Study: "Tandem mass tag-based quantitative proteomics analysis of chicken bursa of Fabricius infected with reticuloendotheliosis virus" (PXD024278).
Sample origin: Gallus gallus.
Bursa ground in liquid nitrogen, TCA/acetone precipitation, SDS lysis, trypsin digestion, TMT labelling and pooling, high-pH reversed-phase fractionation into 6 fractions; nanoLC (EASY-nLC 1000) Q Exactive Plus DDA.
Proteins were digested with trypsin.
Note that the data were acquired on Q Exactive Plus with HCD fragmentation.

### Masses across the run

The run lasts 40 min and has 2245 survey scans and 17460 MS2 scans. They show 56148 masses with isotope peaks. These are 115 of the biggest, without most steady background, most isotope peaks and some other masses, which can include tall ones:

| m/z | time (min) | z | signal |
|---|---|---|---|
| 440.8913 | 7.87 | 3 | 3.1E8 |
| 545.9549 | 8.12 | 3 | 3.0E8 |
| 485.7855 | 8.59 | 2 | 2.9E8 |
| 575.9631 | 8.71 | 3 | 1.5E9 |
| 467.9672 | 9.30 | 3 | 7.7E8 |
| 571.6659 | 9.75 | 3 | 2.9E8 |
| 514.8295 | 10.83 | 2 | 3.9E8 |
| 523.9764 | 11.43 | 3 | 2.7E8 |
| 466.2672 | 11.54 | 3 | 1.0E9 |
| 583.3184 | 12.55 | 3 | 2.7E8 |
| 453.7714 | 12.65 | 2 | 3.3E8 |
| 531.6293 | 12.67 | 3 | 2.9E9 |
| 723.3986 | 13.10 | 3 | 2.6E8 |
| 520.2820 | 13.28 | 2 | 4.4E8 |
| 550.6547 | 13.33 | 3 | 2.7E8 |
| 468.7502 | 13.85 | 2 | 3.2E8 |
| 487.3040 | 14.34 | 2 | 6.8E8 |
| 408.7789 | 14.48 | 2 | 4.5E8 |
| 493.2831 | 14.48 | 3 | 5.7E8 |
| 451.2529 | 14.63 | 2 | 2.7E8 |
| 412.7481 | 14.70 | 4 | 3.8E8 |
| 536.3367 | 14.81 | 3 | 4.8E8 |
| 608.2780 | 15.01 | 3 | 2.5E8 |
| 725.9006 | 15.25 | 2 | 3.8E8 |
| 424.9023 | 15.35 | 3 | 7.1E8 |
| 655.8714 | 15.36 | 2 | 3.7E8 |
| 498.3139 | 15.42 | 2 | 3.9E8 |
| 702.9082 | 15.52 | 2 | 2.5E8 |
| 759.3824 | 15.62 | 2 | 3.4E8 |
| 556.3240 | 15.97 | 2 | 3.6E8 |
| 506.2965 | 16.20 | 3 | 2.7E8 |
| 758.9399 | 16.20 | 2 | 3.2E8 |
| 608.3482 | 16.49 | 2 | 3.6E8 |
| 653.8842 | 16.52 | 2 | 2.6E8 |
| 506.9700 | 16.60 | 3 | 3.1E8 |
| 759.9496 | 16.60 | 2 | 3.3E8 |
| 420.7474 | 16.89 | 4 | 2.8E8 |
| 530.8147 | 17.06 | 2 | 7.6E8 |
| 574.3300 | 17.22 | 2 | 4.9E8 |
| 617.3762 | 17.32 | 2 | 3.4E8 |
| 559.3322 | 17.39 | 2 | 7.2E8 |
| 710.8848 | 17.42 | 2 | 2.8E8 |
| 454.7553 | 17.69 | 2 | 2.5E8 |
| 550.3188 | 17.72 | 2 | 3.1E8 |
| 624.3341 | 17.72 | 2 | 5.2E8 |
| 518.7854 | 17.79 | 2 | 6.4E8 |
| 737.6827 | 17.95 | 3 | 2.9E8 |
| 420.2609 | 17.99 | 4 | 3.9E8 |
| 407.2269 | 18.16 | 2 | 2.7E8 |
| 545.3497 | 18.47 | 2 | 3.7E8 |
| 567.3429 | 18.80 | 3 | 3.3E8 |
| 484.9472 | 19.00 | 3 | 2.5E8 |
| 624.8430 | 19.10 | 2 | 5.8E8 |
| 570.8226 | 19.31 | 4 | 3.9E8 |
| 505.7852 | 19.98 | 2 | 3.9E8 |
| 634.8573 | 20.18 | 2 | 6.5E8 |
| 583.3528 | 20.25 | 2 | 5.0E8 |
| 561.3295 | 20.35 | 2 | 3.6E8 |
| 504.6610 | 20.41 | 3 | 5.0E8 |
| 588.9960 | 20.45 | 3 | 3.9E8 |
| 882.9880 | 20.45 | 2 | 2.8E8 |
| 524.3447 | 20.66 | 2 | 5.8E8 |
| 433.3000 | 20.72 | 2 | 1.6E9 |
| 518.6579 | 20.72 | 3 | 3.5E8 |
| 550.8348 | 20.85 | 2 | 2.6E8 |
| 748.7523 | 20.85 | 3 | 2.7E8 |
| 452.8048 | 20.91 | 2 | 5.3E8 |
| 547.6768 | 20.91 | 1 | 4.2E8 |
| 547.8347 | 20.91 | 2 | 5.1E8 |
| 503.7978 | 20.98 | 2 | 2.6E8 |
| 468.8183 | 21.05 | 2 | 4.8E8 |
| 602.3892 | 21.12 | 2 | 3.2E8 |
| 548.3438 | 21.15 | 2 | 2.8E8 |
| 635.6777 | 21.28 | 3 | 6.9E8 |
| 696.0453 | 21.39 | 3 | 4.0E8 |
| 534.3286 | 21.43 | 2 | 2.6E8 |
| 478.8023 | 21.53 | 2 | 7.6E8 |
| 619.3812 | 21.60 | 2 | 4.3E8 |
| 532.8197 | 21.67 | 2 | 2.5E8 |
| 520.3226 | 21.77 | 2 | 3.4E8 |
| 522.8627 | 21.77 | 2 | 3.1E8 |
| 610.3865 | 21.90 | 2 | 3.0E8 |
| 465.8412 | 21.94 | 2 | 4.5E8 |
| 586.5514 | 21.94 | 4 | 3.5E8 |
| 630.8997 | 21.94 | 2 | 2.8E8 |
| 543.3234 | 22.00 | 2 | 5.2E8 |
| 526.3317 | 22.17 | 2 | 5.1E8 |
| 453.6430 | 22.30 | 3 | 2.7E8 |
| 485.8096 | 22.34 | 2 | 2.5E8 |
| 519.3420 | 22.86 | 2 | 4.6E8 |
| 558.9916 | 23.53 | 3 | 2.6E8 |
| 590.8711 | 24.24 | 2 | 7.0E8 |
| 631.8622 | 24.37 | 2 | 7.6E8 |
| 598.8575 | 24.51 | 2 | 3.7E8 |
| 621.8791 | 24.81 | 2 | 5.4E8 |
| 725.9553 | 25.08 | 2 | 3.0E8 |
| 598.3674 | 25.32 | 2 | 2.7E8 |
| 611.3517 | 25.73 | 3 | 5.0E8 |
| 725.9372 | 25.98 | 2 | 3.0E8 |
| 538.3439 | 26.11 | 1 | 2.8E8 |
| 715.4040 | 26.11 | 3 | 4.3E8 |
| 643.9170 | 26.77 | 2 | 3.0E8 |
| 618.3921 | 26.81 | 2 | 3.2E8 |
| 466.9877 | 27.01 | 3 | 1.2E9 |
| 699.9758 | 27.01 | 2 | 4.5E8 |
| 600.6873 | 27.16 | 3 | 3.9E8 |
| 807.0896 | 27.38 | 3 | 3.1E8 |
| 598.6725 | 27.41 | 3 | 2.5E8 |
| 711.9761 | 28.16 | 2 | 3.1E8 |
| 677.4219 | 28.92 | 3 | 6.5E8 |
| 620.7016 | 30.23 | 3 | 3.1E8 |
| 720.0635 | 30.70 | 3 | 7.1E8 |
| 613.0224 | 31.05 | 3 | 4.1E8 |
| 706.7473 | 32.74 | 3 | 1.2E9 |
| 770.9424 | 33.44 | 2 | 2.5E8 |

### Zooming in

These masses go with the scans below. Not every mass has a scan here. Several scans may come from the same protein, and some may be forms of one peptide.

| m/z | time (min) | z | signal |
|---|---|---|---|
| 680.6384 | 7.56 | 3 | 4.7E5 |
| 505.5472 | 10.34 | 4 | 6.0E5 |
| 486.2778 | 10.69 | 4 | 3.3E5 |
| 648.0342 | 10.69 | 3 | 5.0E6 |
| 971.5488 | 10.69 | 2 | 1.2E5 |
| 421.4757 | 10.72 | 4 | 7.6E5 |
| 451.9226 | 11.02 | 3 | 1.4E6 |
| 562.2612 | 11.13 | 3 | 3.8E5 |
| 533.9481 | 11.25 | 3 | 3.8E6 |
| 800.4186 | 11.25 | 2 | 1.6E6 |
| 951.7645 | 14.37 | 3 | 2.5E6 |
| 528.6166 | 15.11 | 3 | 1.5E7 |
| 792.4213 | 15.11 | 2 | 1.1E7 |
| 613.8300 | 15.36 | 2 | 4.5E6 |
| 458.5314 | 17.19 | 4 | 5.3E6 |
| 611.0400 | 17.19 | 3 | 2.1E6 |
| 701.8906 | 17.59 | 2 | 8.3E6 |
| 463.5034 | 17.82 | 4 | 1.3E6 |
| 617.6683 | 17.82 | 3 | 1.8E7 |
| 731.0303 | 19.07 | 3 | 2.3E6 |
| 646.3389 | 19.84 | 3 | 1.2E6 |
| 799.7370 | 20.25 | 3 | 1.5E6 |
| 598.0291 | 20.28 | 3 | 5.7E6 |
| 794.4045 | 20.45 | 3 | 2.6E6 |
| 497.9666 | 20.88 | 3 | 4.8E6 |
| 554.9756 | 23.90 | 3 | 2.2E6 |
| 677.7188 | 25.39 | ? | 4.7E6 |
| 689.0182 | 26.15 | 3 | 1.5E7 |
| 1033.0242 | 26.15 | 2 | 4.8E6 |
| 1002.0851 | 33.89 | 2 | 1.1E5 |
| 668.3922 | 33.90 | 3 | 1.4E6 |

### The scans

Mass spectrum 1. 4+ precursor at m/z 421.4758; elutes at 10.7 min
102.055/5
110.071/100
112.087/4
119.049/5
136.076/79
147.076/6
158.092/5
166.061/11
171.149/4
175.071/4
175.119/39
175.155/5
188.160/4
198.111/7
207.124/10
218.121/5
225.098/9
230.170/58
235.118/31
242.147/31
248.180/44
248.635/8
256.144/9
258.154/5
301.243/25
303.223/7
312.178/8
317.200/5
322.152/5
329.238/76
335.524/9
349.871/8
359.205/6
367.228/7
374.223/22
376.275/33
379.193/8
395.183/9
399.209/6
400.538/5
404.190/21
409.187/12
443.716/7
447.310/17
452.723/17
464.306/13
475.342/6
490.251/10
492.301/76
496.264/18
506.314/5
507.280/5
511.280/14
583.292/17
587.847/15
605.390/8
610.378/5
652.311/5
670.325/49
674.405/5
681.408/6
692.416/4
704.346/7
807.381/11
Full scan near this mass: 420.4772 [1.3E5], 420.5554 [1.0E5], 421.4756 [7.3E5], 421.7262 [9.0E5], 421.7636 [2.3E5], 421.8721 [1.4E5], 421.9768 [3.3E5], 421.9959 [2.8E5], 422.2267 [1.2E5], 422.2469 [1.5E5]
Best hit: [+229.1629]-VYISSPHSSPSHR - 0.99
Protein: WD repeat-containing protein 11 (WDR11, A0A8V0X592)
Ions assigned: 110.071 is immonium H | 112.087 is immonium R-NH3 | 136.076 is immonium Y | 147.076 is SS-CO internal | 158.092 is y1-NH3 | 175.071 is SS internal | 175.119 is y1 | 207.124 is PH-CO internal | 225.098 is HS internal | 230.170 is intact tag | 235.118 is PH internal | 248.635 is y4²⁺ | 301.243 is a1 | 312.178 is y2 | 322.152 is SPH internal | 329.238 is b1 | 395.183 is y7-H2O²⁺ | 399.209 is y3 | 404.190 is y7²⁺ | 443.716 is y8-H2O²⁺ | 452.723 is y8²⁺ | 464.306 is a2 | 492.301 is b2 | 496.264 is y4 | 507.280 is b7²⁺ | 583.292 is y5 | 605.390 is b3 | 652.311 is y6-H2O | 670.325 is y6 | 674.405 is b4-H2O | 692.416 is b4 | 807.381 is y7

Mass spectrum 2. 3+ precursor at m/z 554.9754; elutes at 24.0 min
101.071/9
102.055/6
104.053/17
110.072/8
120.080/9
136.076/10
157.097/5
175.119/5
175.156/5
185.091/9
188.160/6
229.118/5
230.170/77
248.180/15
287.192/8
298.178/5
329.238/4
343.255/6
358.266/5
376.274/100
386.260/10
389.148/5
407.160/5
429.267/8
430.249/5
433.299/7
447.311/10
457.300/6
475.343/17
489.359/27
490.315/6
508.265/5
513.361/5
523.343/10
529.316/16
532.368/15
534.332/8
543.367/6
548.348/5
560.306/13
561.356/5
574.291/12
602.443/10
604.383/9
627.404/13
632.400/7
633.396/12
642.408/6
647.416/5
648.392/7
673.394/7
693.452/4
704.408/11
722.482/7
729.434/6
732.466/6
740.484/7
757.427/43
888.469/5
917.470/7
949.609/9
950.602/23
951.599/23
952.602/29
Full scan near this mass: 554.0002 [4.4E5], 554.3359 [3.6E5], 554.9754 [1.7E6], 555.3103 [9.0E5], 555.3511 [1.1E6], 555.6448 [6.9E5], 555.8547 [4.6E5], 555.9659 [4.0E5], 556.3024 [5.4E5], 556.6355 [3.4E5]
Best hit: [+229.1629]-EAVIDMAGDGVK[+229.1629] - 0.99
Protein: sphingomyelin phosphodiesterase (LOC121108934, A0A8V0X7P6)
Ions assigned: 102.055 is immonium E | 104.053 is immonium M | 230.170 is intact tag | 358.266 is y1-H2O | 376.274 is y1 | 430.249 is b2 | 475.343 is y2 | 529.316 is b3 | 532.368 is y3 | 704.408 is y5 | 729.434 is a5 | 757.427 is b5 | 888.469 is b6

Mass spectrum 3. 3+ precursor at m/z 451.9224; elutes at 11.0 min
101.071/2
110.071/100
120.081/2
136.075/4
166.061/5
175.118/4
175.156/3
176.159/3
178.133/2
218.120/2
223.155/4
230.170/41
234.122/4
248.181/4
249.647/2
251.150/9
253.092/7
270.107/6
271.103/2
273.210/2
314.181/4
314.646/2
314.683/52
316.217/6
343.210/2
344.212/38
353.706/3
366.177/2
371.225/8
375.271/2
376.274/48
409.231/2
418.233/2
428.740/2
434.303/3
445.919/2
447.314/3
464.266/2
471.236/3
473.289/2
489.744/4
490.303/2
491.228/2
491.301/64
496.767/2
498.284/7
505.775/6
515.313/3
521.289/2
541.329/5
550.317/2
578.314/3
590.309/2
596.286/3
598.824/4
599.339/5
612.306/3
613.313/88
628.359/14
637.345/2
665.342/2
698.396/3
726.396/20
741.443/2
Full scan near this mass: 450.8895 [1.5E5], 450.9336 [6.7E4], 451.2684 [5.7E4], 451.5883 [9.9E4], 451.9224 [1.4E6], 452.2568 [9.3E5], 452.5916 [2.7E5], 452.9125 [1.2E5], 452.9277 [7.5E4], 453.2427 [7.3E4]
Best hit: [+229.1629]-NPGDLHDK[+229.1629] - 0.99
Protein: Elongin-A (TCEB3, Q5ZID8)
Ions assigned: 110.071 is immonium H | 223.155 is LH-CO internal | 230.170 is intact tag | 251.150 is LH internal | 253.092 is HD internal | 270.107 is PGD internal | 314.683 is y3²⁺ | 316.217 is a1 | 344.212 is b1 | 366.177 is DLH internal | 371.225 is y4²⁺ | 376.274 is y1 | 428.740 is y5²⁺ | 445.919 is prec-H2O³⁺ | 473.289 is y2-H2O | 489.744 is b7²⁺ | 491.301 is y2 | 496.767 is y7-H2O²⁺ | 498.284 is b3 | 505.775 is y7²⁺ | 596.286 is b4-NH3 | 613.313 is b4 | 628.359 is y3 | 698.396 is a5 | 726.396 is b5 | 741.443 is y4

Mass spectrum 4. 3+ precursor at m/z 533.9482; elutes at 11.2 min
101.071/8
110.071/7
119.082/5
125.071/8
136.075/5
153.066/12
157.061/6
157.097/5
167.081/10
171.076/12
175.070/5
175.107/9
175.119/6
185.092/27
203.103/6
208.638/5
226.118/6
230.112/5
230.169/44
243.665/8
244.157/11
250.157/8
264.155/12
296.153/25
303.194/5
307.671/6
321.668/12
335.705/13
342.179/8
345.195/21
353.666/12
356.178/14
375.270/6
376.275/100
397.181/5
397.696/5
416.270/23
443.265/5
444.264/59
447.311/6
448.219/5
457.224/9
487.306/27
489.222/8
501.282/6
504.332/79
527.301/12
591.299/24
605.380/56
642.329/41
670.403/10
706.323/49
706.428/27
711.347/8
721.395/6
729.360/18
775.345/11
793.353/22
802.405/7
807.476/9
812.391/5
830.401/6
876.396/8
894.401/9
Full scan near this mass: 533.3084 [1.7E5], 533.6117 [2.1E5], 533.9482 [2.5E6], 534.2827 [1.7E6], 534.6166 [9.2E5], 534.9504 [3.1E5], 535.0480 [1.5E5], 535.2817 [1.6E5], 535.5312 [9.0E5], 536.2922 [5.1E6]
Best hit: [+229.1629]-DVM[+15.9949]DSTTTQK[+229.1629] - 0.99
Protein: Pre-mRNA-processing-splicing factor 8 (PRPF8, A0A8V1ACE0)
Ions assigned: 101.071 is immonium Q | 175.107 is TT-CO internal | 185.092 is TT-H2O internal | 203.103 is TT internal | 230.112 is TQ internal | 230.169 is intact tag | 244.157 is y2-NH3²⁺ | 303.194 is y3²⁺ | 345.195 is b1 | 376.275 is y1 | 416.270 is a2 | 444.264 is b2 | 487.306 is y2-NH3 | 504.332 is y2 | 527.301 is b3-CH4SO | 591.299 is b3 | 605.380 is y3 | 642.329 is b4-CH4SO | 706.323 is b4 | 706.428 is y4 | 729.360 is b5-CH4SO | 775.345 is b5-H2O | 793.353 is b5 | 807.476 is y5 | 830.401 is b6-CH4SO | 876.396 is b6-H2O | 894.401 is b6

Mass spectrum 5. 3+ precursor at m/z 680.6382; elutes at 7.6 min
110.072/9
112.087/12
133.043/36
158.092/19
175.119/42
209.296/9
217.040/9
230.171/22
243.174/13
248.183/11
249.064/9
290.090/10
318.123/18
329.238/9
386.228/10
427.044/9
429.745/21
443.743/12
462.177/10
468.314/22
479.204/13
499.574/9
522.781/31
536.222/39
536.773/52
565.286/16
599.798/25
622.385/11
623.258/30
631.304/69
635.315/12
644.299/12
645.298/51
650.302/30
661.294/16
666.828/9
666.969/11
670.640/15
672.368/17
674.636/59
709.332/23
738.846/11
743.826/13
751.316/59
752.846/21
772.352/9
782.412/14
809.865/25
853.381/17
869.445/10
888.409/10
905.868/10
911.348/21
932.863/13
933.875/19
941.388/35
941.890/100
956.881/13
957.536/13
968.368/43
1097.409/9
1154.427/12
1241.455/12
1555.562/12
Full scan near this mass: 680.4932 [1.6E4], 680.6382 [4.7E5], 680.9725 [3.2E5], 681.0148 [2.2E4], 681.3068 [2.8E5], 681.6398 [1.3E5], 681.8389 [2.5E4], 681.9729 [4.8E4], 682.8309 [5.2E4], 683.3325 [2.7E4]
Best hit: [+229.1629]-VRPGC[+57.0215]SGEGC[+57.0215]AGSGGSC[+57.0215]R - 0.99
Protein: MARVEL domain containing 2 (MARVELD2, A0A8V0Y5U6)
Ions assigned: 112.087 is immonium R-NH3 | 133.043 is immonium C(cam) | 158.092 is y1-NH3 | 175.119 is y1 | 230.171 is intact tag | 243.174 is b2²⁺ | 318.123 is y2-NH3 | 329.238 is b1 | 443.743 is b6²⁺ | 462.177 is y4-NH3 | 468.314 is b2-NH3 | 479.204 is y4 | 536.222 is y5 | 536.773 is b8²⁺ | 565.286 is b9²⁺ | 622.385 is b4-NH3 | 623.258 is y6 | 645.298 is b10²⁺ | 674.636 is prec-H2O³⁺ | 709.332 is b12²⁺ | 751.316 is y8 | 752.846 is b13²⁺ | 772.352 is b14-H2O²⁺ | 782.412 is b5-NH3 | 809.865 is b15²⁺ | 853.381 is b16²⁺ | 869.445 is b6-NH3 | 911.348 is y9 | 968.368 is y10 | 1097.409 is y11 | 1154.427 is y12 | 1241.455 is y13 | 1555.562 is y16

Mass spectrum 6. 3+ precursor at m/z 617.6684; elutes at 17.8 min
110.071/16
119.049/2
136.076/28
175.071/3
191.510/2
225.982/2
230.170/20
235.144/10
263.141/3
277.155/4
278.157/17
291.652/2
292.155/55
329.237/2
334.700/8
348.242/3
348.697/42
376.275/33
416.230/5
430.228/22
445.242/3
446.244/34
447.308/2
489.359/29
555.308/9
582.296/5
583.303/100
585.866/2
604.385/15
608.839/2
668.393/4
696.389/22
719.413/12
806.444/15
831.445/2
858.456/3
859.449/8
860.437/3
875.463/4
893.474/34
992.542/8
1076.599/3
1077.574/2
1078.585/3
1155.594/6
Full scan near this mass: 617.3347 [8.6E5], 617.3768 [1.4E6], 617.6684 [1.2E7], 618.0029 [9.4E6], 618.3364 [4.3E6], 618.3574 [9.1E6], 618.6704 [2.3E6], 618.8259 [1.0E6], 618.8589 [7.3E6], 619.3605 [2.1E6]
Best hit: [+229.1629]-TN[+0.9840]HIYVSSDDIK[+229.1629] - 0.98
Protein: Pre-mRNA-processing-splicing factor 8 (PRPF8, A0A8V1ACE0)
Ions assigned: 110.071 is immonium H | 136.076 is immonium Y | 175.071 is SS internal | 230.170 is intact tag | 235.144 is YV-CO internal | 263.141 is YV internal | 277.155 is IY internal | 292.155 is b3²⁺ | 348.697 is b4²⁺ | 376.275 is y1 | 430.228 is b5²⁺ | 446.244 is b2 | 489.359 is y2 | 555.308 is a3 | 583.303 is b3 | 604.385 is y3 | 668.393 is a4 | 696.389 is b4 | 719.413 is y4 | 806.444 is y5 | 859.449 is b5 | 875.463 is y6-H2O | 893.474 is y6 | 992.542 is y7

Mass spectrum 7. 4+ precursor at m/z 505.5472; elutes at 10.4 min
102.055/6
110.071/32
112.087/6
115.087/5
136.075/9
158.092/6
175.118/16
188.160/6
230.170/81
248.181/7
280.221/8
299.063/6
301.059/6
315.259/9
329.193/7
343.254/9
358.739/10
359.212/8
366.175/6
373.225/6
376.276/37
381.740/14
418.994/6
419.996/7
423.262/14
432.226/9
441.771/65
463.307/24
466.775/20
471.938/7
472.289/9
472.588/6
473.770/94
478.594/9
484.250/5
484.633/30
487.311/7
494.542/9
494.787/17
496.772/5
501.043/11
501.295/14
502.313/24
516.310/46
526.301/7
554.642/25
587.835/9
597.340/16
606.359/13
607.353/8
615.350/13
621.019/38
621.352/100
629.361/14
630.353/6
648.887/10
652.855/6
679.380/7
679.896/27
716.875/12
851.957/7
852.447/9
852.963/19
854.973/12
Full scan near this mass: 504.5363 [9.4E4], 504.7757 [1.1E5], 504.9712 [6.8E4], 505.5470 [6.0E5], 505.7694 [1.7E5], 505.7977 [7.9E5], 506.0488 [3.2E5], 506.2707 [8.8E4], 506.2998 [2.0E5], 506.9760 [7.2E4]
Best hit: [+229.1629]-K[+229.1629]EESVPERTEK[+229.1629] - 0.95
Protein: GRB10 interacting GYF protein 2 (GIGYF2, A0A8V0ZQ70)
Ions assigned: 102.055 is immonium E | 112.087 is immonium R-NH3 | 230.170 is intact tag | 358.739 is b2²⁺ | 373.225 is y4-NH3²⁺ | 376.276 is y1 | 381.740 is y4²⁺ | 423.262 is b3²⁺ | 466.775 is b4²⁺ | 471.938 is b8³⁺ | 484.250 is PERT internal | 487.311 is y2-H2O | 494.787 is y6²⁺ | 501.043 is prec-H2O⁴⁺ | 501.295 is prec-NH3⁴⁺ | 516.310 is b5²⁺ | 587.835 is y8²⁺ | 606.359 is y3 | 629.361 is b7²⁺ | 716.875 is y10²⁺

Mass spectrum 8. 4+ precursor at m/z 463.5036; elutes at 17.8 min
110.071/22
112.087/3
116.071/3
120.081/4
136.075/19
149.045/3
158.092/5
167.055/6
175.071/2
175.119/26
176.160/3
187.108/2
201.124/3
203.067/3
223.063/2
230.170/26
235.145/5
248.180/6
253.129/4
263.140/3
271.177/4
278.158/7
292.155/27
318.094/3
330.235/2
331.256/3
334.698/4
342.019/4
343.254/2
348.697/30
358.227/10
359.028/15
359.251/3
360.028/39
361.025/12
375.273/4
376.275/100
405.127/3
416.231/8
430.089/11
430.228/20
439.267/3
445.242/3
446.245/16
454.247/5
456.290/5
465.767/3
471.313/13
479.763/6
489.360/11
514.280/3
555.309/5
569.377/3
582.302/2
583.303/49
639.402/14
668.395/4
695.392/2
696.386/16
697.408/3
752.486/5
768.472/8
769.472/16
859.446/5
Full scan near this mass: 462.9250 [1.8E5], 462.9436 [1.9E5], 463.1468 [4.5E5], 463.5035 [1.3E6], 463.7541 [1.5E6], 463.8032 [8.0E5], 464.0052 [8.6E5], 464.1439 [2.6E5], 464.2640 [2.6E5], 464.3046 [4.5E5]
Same neutral mass as scan 6, at another charge and at about the same time. Shared peaks include scan 6's b3, b3²⁺, b4, b4²⁺, b5, b5²⁺, y1 and y2.
Best hit: [+229.1629]-TN[+0.9840]HIYVSSDDIK[+229.1629] - 0.98
Protein: Pre-mRNA-processing-splicing factor 8 (PRPF8, A0A8V1ACE0)
Ions assigned: 110.071 is immonium H | 136.075 is immonium Y | 175.071 is SS internal | 187.108 is VS internal | 203.067 is SD internal | 230.170 is intact tag | 235.145 is YV-CO internal | 263.140 is YV internal | 292.155 is b3²⁺ | 318.094 is SDD internal | 348.697 is b4²⁺ | 359.251 is y1-NH3 | 376.275 is y1 | 405.127 is SSDD internal | 430.228 is b5²⁺ | 446.245 is b2 | 479.763 is b6²⁺ | 489.360 is y2 | 555.309 is a3 | 583.303 is b3 | 668.395 is a4 | 696.386 is b4 | 859.446 is b5

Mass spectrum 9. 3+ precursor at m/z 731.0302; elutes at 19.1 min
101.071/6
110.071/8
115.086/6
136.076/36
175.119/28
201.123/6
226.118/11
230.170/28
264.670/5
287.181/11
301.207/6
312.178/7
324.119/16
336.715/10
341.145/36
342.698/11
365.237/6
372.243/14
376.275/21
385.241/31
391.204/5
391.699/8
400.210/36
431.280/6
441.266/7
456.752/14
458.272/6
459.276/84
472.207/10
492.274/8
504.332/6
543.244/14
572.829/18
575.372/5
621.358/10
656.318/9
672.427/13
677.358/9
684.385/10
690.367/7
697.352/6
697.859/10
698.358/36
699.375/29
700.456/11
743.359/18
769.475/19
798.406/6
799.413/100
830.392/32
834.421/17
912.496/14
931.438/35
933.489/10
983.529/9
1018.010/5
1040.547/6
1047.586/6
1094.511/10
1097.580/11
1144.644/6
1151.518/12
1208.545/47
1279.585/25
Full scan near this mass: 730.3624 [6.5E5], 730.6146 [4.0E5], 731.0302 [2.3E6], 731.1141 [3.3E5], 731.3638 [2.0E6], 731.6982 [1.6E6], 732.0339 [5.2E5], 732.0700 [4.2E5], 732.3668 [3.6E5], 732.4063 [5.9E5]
Best hit: [+229.1629]-AASPQDLAGGYTSSLAC[+57.0215]HR - 0.99
Protein: CDK-activating kinase assembly factor MAT1 (MNAT1, E1BVP0)
Ions assigned: 101.071 is immonium Q | 110.071 is immonium H | 136.076 is immonium Y | 175.119 is y1 | 201.123 is SL internal | 226.118 is PQ internal | 230.170 is intact tag | 301.207 is b1 | 312.178 is y2 | 341.145 is PQD internal | 372.243 is b2 | 431.280 is a3 | 441.266 is b3-H2O | 459.276 is b3 | 472.207 is y3 | 543.244 is y4 | 684.385 is b5 | 743.359 is y6 | 799.413 is b6 | 830.392 is y7 | 912.496 is b7 | 931.438 is y8 | 983.529 is b8 | 1040.547 is b9 | 1094.511 is y9 | 1097.580 is b10 | 1151.518 is y10 | 1208.545 is y11 | 1279.585 is y12

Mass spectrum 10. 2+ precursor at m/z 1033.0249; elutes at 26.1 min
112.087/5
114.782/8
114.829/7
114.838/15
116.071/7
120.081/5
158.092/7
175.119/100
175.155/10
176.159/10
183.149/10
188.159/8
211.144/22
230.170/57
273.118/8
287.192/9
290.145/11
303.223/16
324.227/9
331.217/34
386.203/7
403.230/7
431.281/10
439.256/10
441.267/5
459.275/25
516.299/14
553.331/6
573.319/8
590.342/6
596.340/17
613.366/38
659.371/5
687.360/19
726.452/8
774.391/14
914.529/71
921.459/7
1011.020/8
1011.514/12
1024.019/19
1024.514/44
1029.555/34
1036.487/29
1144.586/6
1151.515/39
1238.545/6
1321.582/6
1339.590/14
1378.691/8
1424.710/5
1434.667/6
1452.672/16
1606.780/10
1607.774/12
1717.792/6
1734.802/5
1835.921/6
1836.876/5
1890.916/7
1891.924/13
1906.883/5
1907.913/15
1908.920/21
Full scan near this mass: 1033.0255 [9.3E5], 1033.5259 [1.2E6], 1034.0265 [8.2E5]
Best hit: [+229.1629]-TQGGNSFDDSTLPLIDR - 0.99
Protein: Catenin delta 1 (CTNND1, A0A3Q2U1A5)
Ions assigned: 112.087 is immonium R-NH3 | 120.081 is immonium F | 158.092 is y1-NH3 | 175.119 is y1 | 183.149 is LP-CO internal | 211.144 is LP internal | 230.170 is intact tag | 273.118 is y2-NH3 | 290.145 is y2 | 303.223 is a1 | 324.227 is LPL internal | 331.217 is b1 | 386.203 is y3-NH3 | 403.230 is y3 | 431.281 is a2 | 439.256 is PLID internal | 441.267 is b2-H2O | 459.275 is b2 | 516.299 is b3 | 573.319 is b4 | 596.340 is y5-NH3 | 613.366 is y5 | 659.371 is a5 | 687.360 is b5 | 726.452 is y6 | 774.391 is b6 | 914.529 is y8 | 921.459 is b7 | 1024.019 is prec-H2O²⁺ | 1024.514 is prec-NH3²⁺ | 1029.555 is y9 | 1036.487 is b8 | 1144.586 is y10 | 1151.515 is b9 | 1238.545 is b10 | 1321.582 is b11-H2O | 1339.590 is b11 | 1378.691 is y12 | 1434.667 is b12-H2O | 1452.672 is b12 | 1606.780 is y15 | 1607.774 is y15+i | 1717.792 is y16-NH3 | 1890.916 is b16 | 1891.924 is b16+i

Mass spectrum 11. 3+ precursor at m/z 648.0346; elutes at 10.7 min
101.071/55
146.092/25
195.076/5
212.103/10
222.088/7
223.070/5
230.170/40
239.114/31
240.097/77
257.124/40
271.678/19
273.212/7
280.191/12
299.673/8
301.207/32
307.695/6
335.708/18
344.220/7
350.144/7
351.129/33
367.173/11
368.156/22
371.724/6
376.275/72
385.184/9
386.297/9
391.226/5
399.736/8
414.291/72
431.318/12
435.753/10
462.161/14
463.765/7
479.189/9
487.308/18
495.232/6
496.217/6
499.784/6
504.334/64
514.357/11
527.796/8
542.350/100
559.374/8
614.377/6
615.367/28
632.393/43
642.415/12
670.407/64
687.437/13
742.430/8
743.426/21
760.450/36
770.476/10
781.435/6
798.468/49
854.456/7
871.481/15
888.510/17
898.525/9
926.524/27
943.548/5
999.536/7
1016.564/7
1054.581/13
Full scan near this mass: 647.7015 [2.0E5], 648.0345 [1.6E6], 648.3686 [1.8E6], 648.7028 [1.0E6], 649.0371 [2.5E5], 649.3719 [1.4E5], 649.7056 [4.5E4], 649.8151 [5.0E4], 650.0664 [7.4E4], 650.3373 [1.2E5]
Best hit: [+229.1629]-ALQQQQQQQQQK[+229.1629] - 0.99
Protein: GRB10 interacting GYF protein 2 (GIGYF2, A0A8V0ZQ70)
Ions assigned: 101.071 is immonium Q | 230.170 is intact tag | 257.124 is QQ internal | 273.212 is a1 | 301.207 is b1 | 376.275 is y1 | 385.184 is QQQ internal | 386.297 is a2 | 414.291 is b2 | 487.308 is y2-NH3 | 504.334 is y2 | 514.357 is a3 | 542.350 is b3 | 615.367 is y3-NH3 | 632.393 is y3 | 642.415 is a4 | 670.407 is b4 | 743.426 is y4-NH3 | 760.450 is y4 | 770.476 is a5 | 781.435 is b5-NH3 | 798.468 is b5 | 871.481 is y5-NH3 | 888.510 is y5 | 898.525 is a6 | 926.524 is b6 | 999.536 is y6-NH3 | 1016.564 is y6 | 1054.581 is b7

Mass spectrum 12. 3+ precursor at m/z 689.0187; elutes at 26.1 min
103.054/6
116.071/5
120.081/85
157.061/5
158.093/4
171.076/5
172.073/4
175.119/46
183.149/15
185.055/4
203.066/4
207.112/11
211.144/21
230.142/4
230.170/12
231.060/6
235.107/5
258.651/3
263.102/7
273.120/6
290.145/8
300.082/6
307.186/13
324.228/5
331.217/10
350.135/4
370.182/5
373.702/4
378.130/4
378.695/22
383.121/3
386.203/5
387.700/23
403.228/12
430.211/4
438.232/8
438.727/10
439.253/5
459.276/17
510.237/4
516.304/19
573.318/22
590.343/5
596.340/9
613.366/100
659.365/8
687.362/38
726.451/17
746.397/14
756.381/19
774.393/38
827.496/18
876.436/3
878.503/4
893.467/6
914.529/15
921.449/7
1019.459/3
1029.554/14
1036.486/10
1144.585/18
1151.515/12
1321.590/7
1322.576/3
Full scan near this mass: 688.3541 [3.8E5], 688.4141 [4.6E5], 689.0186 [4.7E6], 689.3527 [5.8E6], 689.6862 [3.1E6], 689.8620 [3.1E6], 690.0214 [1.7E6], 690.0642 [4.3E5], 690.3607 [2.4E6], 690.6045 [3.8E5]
Same neutral mass as scan 10, in a different charge state and at about the same time. Recurring here: that scan's y1, y2, y3, y5, y6, y8, y9 and y10.
Best hit: [+229.1629]-TQGGNSFDDSTLPLIDR - 0.99
Protein: Catenin delta 1 (CTNND1, A0A3Q2U1A5)
Ions assigned: 120.081 is immonium F | 158.093 is y1-NH3 | 172.073 is GN internal | 175.119 is y1 | 183.149 is LP-CO internal | 185.055 is DS-H2O internal | 203.066 is DS internal | 207.112 is SF-CO internal | 211.144 is LP internal | 230.170 is intact tag | 231.060 is DD internal | 235.107 is SF internal | 263.102 is FD internal | 273.120 is y2-NH3 | 290.145 is y2 | 307.186 is y5²⁺ | 324.228 is LPL internal | 331.217 is b1 | 350.135 is SFD internal | 378.130 is FDD internal | 386.203 is y3-NH3 | 403.228 is y3 | 439.253 is PLID internal | 459.276 is b2 | 573.318 is b4 | 596.340 is y5-NH3 | 613.366 is y5 | 659.365 is a5 | 687.362 is b5 | 726.451 is y6 | 746.397 is a6 | 756.381 is b6-H2O | 774.393 is b6 | 827.496 is y7 | 914.529 is y8 | 1019.459 is b8-NH3 | 1029.554 is y9 | 1036.486 is b8 | 1144.585 is y10 | 1151.515 is b9 | 1321.590 is b11-H2O | 1322.576 is b11-NH3

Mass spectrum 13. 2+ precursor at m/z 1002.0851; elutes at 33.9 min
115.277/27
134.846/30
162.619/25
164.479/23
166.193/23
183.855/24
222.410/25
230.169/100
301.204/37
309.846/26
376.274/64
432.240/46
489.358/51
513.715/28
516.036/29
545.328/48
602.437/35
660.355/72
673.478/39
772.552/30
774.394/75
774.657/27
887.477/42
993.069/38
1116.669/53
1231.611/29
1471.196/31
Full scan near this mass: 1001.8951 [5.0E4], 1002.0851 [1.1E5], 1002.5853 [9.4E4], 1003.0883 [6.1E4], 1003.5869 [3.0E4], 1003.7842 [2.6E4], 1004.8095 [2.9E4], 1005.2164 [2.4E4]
Best hit: [+229.1629]-AMIDNISQEVALLK[+229.1629] - 0.99
Protein: C-type lectin domain family 3 member B (CLEC3B, A0A8V0ZBN9)
Ions assigned: 230.169 is intact tag | 301.204 is b1 | 376.274 is y1 | 432.240 is b2 | 489.358 is y2 | 545.328 is b3 | 602.437 is y3 | 660.355 is b4 | 673.478 is y4 | 772.552 is y5 | 774.394 is b5 | 887.477 is b6 | 993.069 is prec-H2O²⁺ | 1116.669 is y8 | 1231.611 is b9

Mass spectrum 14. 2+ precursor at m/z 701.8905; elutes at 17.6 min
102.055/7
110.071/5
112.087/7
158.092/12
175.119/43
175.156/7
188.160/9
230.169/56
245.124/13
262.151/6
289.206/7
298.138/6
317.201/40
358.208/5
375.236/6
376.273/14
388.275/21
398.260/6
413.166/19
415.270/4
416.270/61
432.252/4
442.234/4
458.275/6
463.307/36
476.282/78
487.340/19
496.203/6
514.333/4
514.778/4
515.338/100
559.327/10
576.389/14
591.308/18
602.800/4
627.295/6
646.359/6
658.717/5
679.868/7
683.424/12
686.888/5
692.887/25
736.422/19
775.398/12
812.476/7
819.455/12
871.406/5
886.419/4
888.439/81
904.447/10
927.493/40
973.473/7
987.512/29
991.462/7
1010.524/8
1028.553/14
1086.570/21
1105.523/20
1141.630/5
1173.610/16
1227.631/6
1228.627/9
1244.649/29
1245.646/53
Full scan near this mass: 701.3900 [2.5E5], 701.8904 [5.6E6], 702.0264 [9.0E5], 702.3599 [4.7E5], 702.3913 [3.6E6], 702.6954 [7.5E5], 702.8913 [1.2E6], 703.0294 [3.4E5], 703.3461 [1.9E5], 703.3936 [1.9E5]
Best hit: [+229.1629]-SVVPAEDTLSR - 0.99
Protein: RNA-binding protein 34 (RBM34, A0A8V0Y6A1)
Ions assigned: 102.055 is immonium E | 112.087 is immonium R-NH3 | 158.092 is y1-NH3 | 175.119 is y1 | 230.169 is intact tag | 245.124 is y2-NH3 | 262.151 is y2 | 289.206 is a1 | 298.138 is PAE internal | 317.201 is b1 | 358.208 is y3-NH3 | 375.236 is y3 | 388.275 is a2 | 398.260 is b2-H2O | 413.166 is PAED internal | 416.270 is b2 | 458.275 is y4-H2O | 476.282 is y4 | 487.340 is a3 | 515.338 is b3 | 591.308 is y5 | 627.295 is PAEDTL internal | 683.424 is b5 | 692.887 is prec-H2O²⁺ | 812.476 is b6 | 871.406 is y8-NH3 | 888.439 is y8 | 927.493 is b7 | 987.512 is y9 | 1010.524 is b8-H2O | 1028.553 is b8 | 1086.570 is y10 | 1141.630 is b9

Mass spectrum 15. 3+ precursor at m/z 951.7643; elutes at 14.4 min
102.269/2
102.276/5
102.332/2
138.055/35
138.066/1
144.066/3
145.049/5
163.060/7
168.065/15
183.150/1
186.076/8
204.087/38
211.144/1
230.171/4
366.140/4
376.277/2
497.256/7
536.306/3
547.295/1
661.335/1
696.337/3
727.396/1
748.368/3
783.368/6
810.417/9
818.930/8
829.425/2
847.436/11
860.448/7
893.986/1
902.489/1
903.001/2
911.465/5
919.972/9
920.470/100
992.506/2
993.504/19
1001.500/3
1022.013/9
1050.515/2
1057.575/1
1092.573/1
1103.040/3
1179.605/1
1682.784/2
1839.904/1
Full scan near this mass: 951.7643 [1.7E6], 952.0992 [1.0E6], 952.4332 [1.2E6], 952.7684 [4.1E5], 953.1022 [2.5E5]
Best hit: [+229.1629]-NNSVPLSC[+57.0215]C[+57.0215]K[+229.1629] carrying about 1216 Da of N-glycan of unsettled composition - 0.90
Protein: Tetraspanin (TSPAN3, E1C6E5)
Ions assigned: 138.055 is HexNAc fragment oxonium | 144.066 is HexNAc fragment oxonium | 168.065 is HexNAc-2H2O oxonium | 183.150 is PL-CO internal | 186.076 is HexNAc-H2O oxonium | 204.087 is HexNAc oxonium | 211.144 is PL internal | 230.171 is intact tag | 366.140 is HexHexNAc oxonium | 376.277 is y1 | 497.256 is y6²⁺ | 536.306 is y2 | 696.337 is y3 | 783.368 is y4 | 818.930 is Y0²⁺ | 920.470 is Y1²⁺ | 993.504 is y6 | 1022.013 is Y2²⁺ | 1092.573 is y7 | 1103.040 is Y3²⁺ | 1179.605 is y8

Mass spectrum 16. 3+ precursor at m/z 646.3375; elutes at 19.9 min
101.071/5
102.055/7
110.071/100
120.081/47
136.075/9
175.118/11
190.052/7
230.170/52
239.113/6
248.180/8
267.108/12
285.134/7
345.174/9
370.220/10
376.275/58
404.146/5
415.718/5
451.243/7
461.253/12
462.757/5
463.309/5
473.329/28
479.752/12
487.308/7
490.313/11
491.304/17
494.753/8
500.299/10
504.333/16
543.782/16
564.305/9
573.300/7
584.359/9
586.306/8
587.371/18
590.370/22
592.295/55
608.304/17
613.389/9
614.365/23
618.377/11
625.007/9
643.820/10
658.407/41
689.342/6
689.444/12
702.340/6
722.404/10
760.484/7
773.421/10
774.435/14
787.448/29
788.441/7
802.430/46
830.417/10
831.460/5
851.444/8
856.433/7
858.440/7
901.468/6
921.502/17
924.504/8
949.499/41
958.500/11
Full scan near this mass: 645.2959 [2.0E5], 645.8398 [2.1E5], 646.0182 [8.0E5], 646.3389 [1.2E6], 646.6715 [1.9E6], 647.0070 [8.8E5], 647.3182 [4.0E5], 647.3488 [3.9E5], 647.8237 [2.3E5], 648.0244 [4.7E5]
Best hit: [+229.1629]-GSSMPLFHEAM[+15.9949]QK[+229.1629] - 0.99
Protein: GRB10 interacting GYF protein 2 (GIGYF2, A0A8V0ZQ70)
Ions assigned: 101.071 is immonium Q | 102.055 is immonium E | 110.071 is immonium H | 120.081 is immonium F | 230.170 is intact tag | 239.113 is HE-CO internal | 267.108 is HE internal | 285.134 is FH internal | 376.275 is y1 | 461.253 is b3 | 462.757 is y6-CH4SO²⁺ | 487.308 is y2-NH3 | 494.753 is y6²⁺ | 504.333 is y2 | 543.782 is b8²⁺ | 587.371 is y3-CH4SO | 592.295 is b4 | 608.304 is b9²⁺ | 625.007 is prec-CH4SO³⁺ | 643.820 is b10²⁺ | 658.407 is y4-CH4SO | 689.342 is b5 | 722.404 is y4 | 774.435 is a6 | 787.448 is y5-CH4SO | 802.430 is b6 | 851.444 is y5 | 921.502 is a7 | 924.504 is y6-CH4SO | 949.499 is b7

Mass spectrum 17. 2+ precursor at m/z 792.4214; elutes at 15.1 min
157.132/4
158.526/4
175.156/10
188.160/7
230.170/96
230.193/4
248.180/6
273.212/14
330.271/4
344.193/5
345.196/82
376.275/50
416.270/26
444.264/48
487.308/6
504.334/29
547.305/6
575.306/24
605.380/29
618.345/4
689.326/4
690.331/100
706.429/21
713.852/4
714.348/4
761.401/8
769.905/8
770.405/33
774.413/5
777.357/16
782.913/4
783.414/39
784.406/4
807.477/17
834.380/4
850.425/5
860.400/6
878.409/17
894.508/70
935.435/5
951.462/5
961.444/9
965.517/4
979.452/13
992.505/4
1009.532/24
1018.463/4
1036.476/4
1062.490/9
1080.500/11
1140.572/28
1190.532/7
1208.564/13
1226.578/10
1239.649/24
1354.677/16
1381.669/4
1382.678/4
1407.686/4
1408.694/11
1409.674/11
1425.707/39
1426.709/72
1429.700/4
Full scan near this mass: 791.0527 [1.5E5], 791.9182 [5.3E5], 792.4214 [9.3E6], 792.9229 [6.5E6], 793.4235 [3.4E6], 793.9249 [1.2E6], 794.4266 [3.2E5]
Relative to scan 4, the neutral mass is about 15.99 Da lighter. Recurring here: that scan's b1, b2, y1, y2, y3, y4 and y5. Shifted by that mass: scan 4's b3 to 575.306, b4 to 690.331, b5 to 777.357, b6 to 878.409.
Best hit: [+229.1629]-DVMDSTTTQK[+229.1629] - 0.99
Protein: Pre-mRNA-processing-splicing factor 8 (PRPF8, A0A8V1ACE0)
Ions assigned: 230.170 is intact tag | 345.196 is b1 | 376.275 is y1 | 416.270 is a2 | 444.264 is b2 | 487.308 is y2-NH3 | 504.334 is y2 | 547.305 is a3 | 575.306 is b3 | 605.380 is y3 | 690.331 is b4 | 706.429 is y4 | 777.357 is b5 | 783.414 is prec-H2O²⁺ | 807.477 is y5 | 860.400 is b6-H2O | 878.409 is b6 | 894.508 is y6 | 951.462 is a7 | 961.444 is b7-H2O | 979.452 is b7 | 992.505 is y7-NH3 | 1009.532 is y7 | 1062.490 is b8-H2O | 1080.500 is b8 | 1140.572 is y8 | 1208.564 is b9 | 1239.649 is y9

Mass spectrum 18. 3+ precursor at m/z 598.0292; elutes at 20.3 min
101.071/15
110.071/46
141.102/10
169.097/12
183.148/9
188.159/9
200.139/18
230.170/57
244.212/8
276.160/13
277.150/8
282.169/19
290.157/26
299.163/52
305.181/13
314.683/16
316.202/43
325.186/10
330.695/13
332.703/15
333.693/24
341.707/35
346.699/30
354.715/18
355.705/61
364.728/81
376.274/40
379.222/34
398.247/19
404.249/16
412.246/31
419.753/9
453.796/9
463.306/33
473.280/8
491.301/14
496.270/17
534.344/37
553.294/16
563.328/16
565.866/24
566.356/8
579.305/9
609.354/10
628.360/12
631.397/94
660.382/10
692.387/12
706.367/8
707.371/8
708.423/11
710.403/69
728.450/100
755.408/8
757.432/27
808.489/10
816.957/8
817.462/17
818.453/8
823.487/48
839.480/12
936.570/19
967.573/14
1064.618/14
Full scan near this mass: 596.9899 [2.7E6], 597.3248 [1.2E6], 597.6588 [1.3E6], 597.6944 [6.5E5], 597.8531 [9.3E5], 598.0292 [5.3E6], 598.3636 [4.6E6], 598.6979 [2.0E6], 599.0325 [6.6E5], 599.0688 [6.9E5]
Best hit: [+229.1629]-EHTLILQPPASK[+229.1629] - 0.99
Protein: Endoplasmic reticulum transmembrane helix translocase (ATP13A1, A0A8V0XGA8)
Ions assigned: 101.071 is immonium Q | 110.071 is immonium H | 141.102 is PA-CO internal | 169.097 is PA internal | 230.170 is intact tag | 290.157 is b3-H2O²⁺ | 299.163 is b3²⁺ | 316.202 is y4²⁺ | 346.699 is b4-H2O²⁺ | 355.705 is b4²⁺ | 364.728 is y5²⁺ | 376.274 is y1 | 412.246 is b5²⁺ | 419.753 is y6-H2O²⁺ | 463.306 is y2 | 496.270 is b2 | 534.344 is y3 | 579.305 is b3-H2O | 631.397 is y4 | 692.387 is b4-H2O | 710.403 is b4 | 728.450 is y5 | 823.487 is b5 | 839.480 is y6-NH3 | 936.570 is b6

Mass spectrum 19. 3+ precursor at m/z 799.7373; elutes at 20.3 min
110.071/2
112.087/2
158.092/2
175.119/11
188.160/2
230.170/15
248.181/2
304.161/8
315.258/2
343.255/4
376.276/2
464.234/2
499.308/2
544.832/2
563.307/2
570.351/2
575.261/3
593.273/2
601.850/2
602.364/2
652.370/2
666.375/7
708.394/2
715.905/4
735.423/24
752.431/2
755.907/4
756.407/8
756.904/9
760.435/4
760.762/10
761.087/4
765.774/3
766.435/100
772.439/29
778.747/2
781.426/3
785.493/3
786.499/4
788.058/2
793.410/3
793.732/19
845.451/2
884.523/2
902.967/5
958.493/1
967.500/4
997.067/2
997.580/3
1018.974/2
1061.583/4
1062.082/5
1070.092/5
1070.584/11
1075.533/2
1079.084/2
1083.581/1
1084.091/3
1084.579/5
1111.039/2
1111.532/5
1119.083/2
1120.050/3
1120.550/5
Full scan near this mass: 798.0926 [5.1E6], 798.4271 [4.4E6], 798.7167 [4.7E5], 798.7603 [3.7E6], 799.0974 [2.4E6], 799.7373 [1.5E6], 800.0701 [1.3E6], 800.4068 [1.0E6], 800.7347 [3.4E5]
Best hit: [+229.1629]-IVC[+57.0215]K[+229.1629]ENEVM[+15.9949]QDEIC[+57.0215]R - 0.90
Protein: Microfibril associated protein 5 (MFAP5, A0A8V0ZJH0)
Ions assigned: 112.087 is immonium R-NH3 | 158.092 is y1-NH3 | 175.119 is y1 | 230.170 is intact tag | 315.258 is a1 | 343.255 is b1 | 544.832 is b5²⁺ | 601.850 is b6²⁺ | 602.364 is b3 | 666.375 is b7²⁺ | 715.905 is b8²⁺ | 793.732 is prec-H2O³⁺ | 1018.974 is y14-H2O²⁺

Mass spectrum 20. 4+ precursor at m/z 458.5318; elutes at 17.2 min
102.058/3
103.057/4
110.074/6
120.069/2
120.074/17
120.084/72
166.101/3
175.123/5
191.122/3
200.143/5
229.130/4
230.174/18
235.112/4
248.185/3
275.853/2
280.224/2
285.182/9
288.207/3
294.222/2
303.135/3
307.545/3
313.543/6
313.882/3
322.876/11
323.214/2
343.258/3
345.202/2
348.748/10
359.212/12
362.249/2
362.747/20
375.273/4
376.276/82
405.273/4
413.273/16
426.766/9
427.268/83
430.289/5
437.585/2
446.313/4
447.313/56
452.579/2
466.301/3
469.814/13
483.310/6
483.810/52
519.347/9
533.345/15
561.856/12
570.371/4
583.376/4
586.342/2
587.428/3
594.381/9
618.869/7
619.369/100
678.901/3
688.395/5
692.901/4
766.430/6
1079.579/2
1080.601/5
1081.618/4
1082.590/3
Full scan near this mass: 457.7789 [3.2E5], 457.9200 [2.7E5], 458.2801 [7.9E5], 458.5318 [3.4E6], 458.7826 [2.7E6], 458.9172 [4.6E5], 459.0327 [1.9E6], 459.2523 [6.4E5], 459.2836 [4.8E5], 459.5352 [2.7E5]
Best hit: [+229.1629]-K[+229.1629]HELVGDFAK[+229.1629] - 0.99
Protein: Elongin-A (TCEB3, Q5ZID8)
Ions assigned: 285.182 is b3³⁺ | 322.876 is b4³⁺ | 362.747 is b2²⁺ | 376.276 is y1 | 427.268 is b3²⁺ | 430.289 is y2-NH3 | 447.313 is y2 | 483.810 is b4²⁺ | 533.345 is b5²⁺ | 561.856 is b6²⁺ | 587.428 is b1 | 594.381 is y3 | 619.369 is b7²⁺ | 692.901 is b8²⁺ | 766.430 is y5

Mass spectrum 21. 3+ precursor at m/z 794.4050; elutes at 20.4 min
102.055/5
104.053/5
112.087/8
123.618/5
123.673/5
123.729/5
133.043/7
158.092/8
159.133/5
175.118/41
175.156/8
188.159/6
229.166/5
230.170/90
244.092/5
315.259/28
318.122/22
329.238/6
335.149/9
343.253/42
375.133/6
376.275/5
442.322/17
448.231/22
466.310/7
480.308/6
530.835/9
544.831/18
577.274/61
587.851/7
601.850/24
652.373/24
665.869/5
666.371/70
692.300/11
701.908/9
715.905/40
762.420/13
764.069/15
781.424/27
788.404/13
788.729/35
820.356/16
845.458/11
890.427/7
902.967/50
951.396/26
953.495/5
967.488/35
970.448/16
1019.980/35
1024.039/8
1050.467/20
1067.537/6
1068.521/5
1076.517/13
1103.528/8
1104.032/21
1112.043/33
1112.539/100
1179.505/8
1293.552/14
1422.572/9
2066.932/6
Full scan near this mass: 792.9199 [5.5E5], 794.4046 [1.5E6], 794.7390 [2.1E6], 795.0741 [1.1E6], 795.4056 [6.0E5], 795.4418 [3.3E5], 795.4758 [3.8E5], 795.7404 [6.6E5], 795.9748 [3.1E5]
Compared with scan 19, this peptide measures about 16.00 Da lighter. Recurring here: that scan's b1, b5²⁺, b6²⁺, b7²⁺, b8²⁺ and y1.
Best hit: [+229.1629]-IVC[+57.0215]K[+229.1629]ENEVMQDEIC[+57.0215]R - 0.99
Protein: Microfibril associated protein 5 (MFAP5, A0A8V0ZJH0)
Ions assigned: 102.055 is immonium E | 104.053 is immonium M | 112.087 is immonium R-NH3 | 133.043 is immonium C(cam) | 158.092 is y1-NH3 | 175.118 is y1 | 230.170 is intact tag | 244.092 is EN internal | 315.259 is a1 | 318.122 is y2-NH3 | 335.149 is y2 | 343.253 is b1 | 375.133 is MQD internal | 442.322 is b2 | 448.231 is y3 | 480.308 is b4²⁺ | 544.831 is b5²⁺ | 577.274 is y4 | 601.850 is b6²⁺ | 666.371 is b7²⁺ | 692.300 is y5 | 715.905 is b8²⁺ | 781.424 is b9²⁺ | 788.404 is prec-H2O³⁺ | 788.729 is prec-NH3³⁺ | 820.356 is y6 | 845.458 is b10²⁺ | 890.427 is y12²⁺ | 902.967 is b11²⁺ | 951.396 is y7 | 967.488 is b12²⁺ | 970.448 is y13²⁺ | 1019.980 is y14²⁺ | 1024.039 is b13²⁺ | 1050.467 is y8 | 1104.032 is b14²⁺ | 1179.505 is y9 | 1293.552 is y10

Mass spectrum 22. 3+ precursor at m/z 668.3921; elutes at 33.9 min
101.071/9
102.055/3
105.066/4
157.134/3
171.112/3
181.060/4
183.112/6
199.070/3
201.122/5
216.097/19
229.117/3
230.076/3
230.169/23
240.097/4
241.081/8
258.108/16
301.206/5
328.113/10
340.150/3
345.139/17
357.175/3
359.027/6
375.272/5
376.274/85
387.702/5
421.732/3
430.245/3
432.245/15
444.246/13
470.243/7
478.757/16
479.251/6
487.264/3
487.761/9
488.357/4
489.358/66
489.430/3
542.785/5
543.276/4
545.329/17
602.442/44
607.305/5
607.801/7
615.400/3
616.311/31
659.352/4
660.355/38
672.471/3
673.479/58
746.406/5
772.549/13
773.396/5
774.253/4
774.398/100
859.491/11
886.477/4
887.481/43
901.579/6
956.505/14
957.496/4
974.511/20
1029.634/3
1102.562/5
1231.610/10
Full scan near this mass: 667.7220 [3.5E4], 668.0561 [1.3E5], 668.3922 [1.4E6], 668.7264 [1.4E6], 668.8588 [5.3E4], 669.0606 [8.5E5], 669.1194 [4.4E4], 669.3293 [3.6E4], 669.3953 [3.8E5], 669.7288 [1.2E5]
Same neutral mass as scan 13, in a different charge state and at about the same time. Recurring here: scan 13's b5, b6, b9, y1, y2, y3, y4 and y5.
Best hit: [+229.1629]-AMIDNISQEVALLK[+229.1629] - 0.99
Protein: C-type lectin domain family 3 member B (CLEC3B, A0A8V0ZBN9)
Ions assigned: 101.071 is immonium Q | 102.055 is immonium E | 171.112 is VA internal | 183.112 is IS-H2O internal | 201.122 is IS internal | 216.097 is SQ internal | 229.117 is ID internal | 230.076 is DN internal | 230.169 is intact tag | 240.097 is QE-H2O internal | 258.108 is QE internal | 301.206 is b1 | 345.139 is SQE internal | 357.175 is QEV internal | 376.274 is y1 | 432.245 is b2 | 489.358 is y2 | 545.329 is b3 | 602.442 is y3 | 660.355 is b4 | 673.479 is y4 | 746.406 is a5 | 772.549 is y5 | 774.398 is b5 | 859.491 is a6 | 887.481 is b6 | 901.579 is y6 | 956.505 is b7-H2O | 957.496 is b7-NH3 | 974.511 is b7 | 1102.562 is b8 | 1231.610 is b9

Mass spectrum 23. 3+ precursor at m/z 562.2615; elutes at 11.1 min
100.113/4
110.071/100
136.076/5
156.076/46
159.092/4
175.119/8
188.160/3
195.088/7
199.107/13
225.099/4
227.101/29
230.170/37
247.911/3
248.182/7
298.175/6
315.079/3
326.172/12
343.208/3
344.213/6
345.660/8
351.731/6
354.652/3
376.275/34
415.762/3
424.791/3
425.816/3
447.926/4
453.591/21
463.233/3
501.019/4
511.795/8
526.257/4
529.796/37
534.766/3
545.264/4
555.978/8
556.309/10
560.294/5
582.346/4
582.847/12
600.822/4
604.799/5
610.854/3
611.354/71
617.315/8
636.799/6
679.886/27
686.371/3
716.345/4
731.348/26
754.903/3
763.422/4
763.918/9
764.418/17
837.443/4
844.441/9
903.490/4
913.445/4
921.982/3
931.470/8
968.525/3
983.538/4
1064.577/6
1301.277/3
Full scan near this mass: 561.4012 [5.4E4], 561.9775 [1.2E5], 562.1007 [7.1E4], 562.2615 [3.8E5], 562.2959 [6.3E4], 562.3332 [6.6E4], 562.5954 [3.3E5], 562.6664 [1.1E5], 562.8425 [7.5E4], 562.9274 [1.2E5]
Best hit: [+229.1629]-NESGNLSHGM[+15.9949]WAH - 0.98
Protein: Arginyl-tRNA--protein transferase 1 (ATE1, A0A8V0XB35)
Ions assigned: 110.071 is immonium H | 156.076 is y1 | 159.092 is immonium W | 230.170 is intact tag | 344.213 is b1 | 526.257 is b8-NH3²⁺ | 534.766 is b8²⁺ | 560.294 is b3 | 617.315 is b4 | 636.799 is b10²⁺ | 731.348 is b5 | 844.441 is b6 | 913.445 is b7-H2O | 931.470 is b7

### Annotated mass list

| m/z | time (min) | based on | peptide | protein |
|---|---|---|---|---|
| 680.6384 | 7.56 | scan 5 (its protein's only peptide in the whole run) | [+229.1629]-VRPGC[+57.0215]SGEGC[+57.0215]AGSGGSC[+57.0215]R | MARVELD2 (rests on one peptide) |
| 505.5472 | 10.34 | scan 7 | [+229.1629]-K[+229.1629]EESVPERTEK[+229.1629] | GIGYF2 |
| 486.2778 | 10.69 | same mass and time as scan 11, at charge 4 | [+229.1629]-ALQQQQQQQQQK[+229.1629] | GIGYF2 |
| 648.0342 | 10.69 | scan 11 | [+229.1629]-ALQQQQQQQQQK[+229.1629] | GIGYF2 |
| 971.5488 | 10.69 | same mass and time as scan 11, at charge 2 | [+229.1629]-ALQQQQQQQQQK[+229.1629] | GIGYF2 |
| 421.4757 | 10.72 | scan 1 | [+229.1629]-VYISSPHSSPSHR | WDR11 |
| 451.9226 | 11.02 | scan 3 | [+229.1629]-NPGDLHDK[+229.1629] | TCEB3 |
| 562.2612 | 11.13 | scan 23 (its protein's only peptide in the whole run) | [+229.1629]-NESGNLSHGM[+15.9949]WAH | ATE1 (rests on one peptide) |
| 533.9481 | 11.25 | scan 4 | [+229.1629]-DVM[+15.9949]DSTTTQK[+229.1629] | PRPF8 |
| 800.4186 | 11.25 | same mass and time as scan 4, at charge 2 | [+229.1629]-DVM[+15.9949]DSTTTQK[+229.1629] | PRPF8 |
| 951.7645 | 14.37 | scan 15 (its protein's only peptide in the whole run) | [+229.1629]-NNSVPLSC[+57.0215]C[+57.0215]K[+229.1629] plus an N-glycan near 1216 Da; its composition is open | TSPAN3 (rests on one peptide) |
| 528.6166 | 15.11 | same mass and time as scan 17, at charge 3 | [+229.1629]-DVMDSTTTQK[+229.1629] | PRPF8 |
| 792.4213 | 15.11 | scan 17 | [+229.1629]-DVMDSTTTQK[+229.1629] | PRPF8 |
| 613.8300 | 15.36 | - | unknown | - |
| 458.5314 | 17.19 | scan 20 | [+229.1629]-K[+229.1629]HELVGDFAK[+229.1629] | TCEB3 |
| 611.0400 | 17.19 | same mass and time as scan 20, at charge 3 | [+229.1629]-K[+229.1629]HELVGDFAK[+229.1629] | TCEB3 |
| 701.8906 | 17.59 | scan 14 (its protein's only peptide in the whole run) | [+229.1629]-SVVPAEDTLSR | RBM34 (rests on one peptide) |
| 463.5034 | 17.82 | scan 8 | [+229.1629]-TN[+0.9840]HIYVSSDDIK[+229.1629] | PRPF8 |
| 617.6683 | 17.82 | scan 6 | [+229.1629]-TN[+0.9840]HIYVSSDDIK[+229.1629] | PRPF8 |
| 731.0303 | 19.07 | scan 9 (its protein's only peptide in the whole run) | [+229.1629]-AASPQDLAGGYTSSLAC[+57.0215]HR | MNAT1 (rests on one peptide) |
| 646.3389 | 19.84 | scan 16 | [+229.1629]-GSSMPLFHEAM[+15.9949]QK[+229.1629] | GIGYF2 |
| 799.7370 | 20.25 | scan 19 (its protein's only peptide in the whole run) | [+229.1629]-IVC[+57.0215]K[+229.1629]ENEVM[+15.9949]QDEIC[+57.0215]R | MFAP5 (rests on one peptide) |
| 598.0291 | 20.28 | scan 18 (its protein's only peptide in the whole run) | [+229.1629]-EHTLILQPPASK[+229.1629] | ATP13A1 (rests on one peptide) |
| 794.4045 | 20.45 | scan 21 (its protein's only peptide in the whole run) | [+229.1629]-IVC[+57.0215]K[+229.1629]ENEVMQDEIC[+57.0215]R | MFAP5 (rests on one peptide) |
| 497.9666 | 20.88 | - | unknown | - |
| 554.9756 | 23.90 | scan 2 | [+229.1629]-EAVIDMAGDGVK[+229.1629] | sphingomyelin phosphodiesterase (A0A8V0X7P6) |
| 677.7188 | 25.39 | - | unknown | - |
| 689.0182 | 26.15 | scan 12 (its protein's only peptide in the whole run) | [+229.1629]-TQGGNSFDDSTLPLIDR | CTNND1 (rests on one peptide) |
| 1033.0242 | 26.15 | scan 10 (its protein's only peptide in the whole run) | [+229.1629]-TQGGNSFDDSTLPLIDR | CTNND1 (rests on one peptide) |
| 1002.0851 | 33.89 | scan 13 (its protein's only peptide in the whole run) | [+229.1629]-AMIDNISQEVALLK[+229.1629] | CLEC3B (rests on one peptide) |
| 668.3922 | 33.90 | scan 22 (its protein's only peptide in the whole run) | [+229.1629]-AMIDNISQEVALLK[+229.1629] | CLEC3B (rests on one peptide) |

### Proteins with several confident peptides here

- Scans 3 and 20: 2 peptides of Elongin-A (TCEB3, Q5ZID8). These scans cover residues 56-65 and 228-235 of its 779 residues.
- Scans 4, 6, 8 and 17: 2 peptides of Pre-mRNA-processing-splicing factor 8 (PRPF8, A0A8V1ACE0). These scans cover residues 1686-1695 and 2123-2134 of its 2371 residues.
- Scans 7, 11 and 16: 3 peptides of GRB10 interacting GYF protein 2 (GIGYF2, A0A8V0ZQ70). These scans cover residues 393-403, 518-530 and 1001-1012 of its 1306 residues.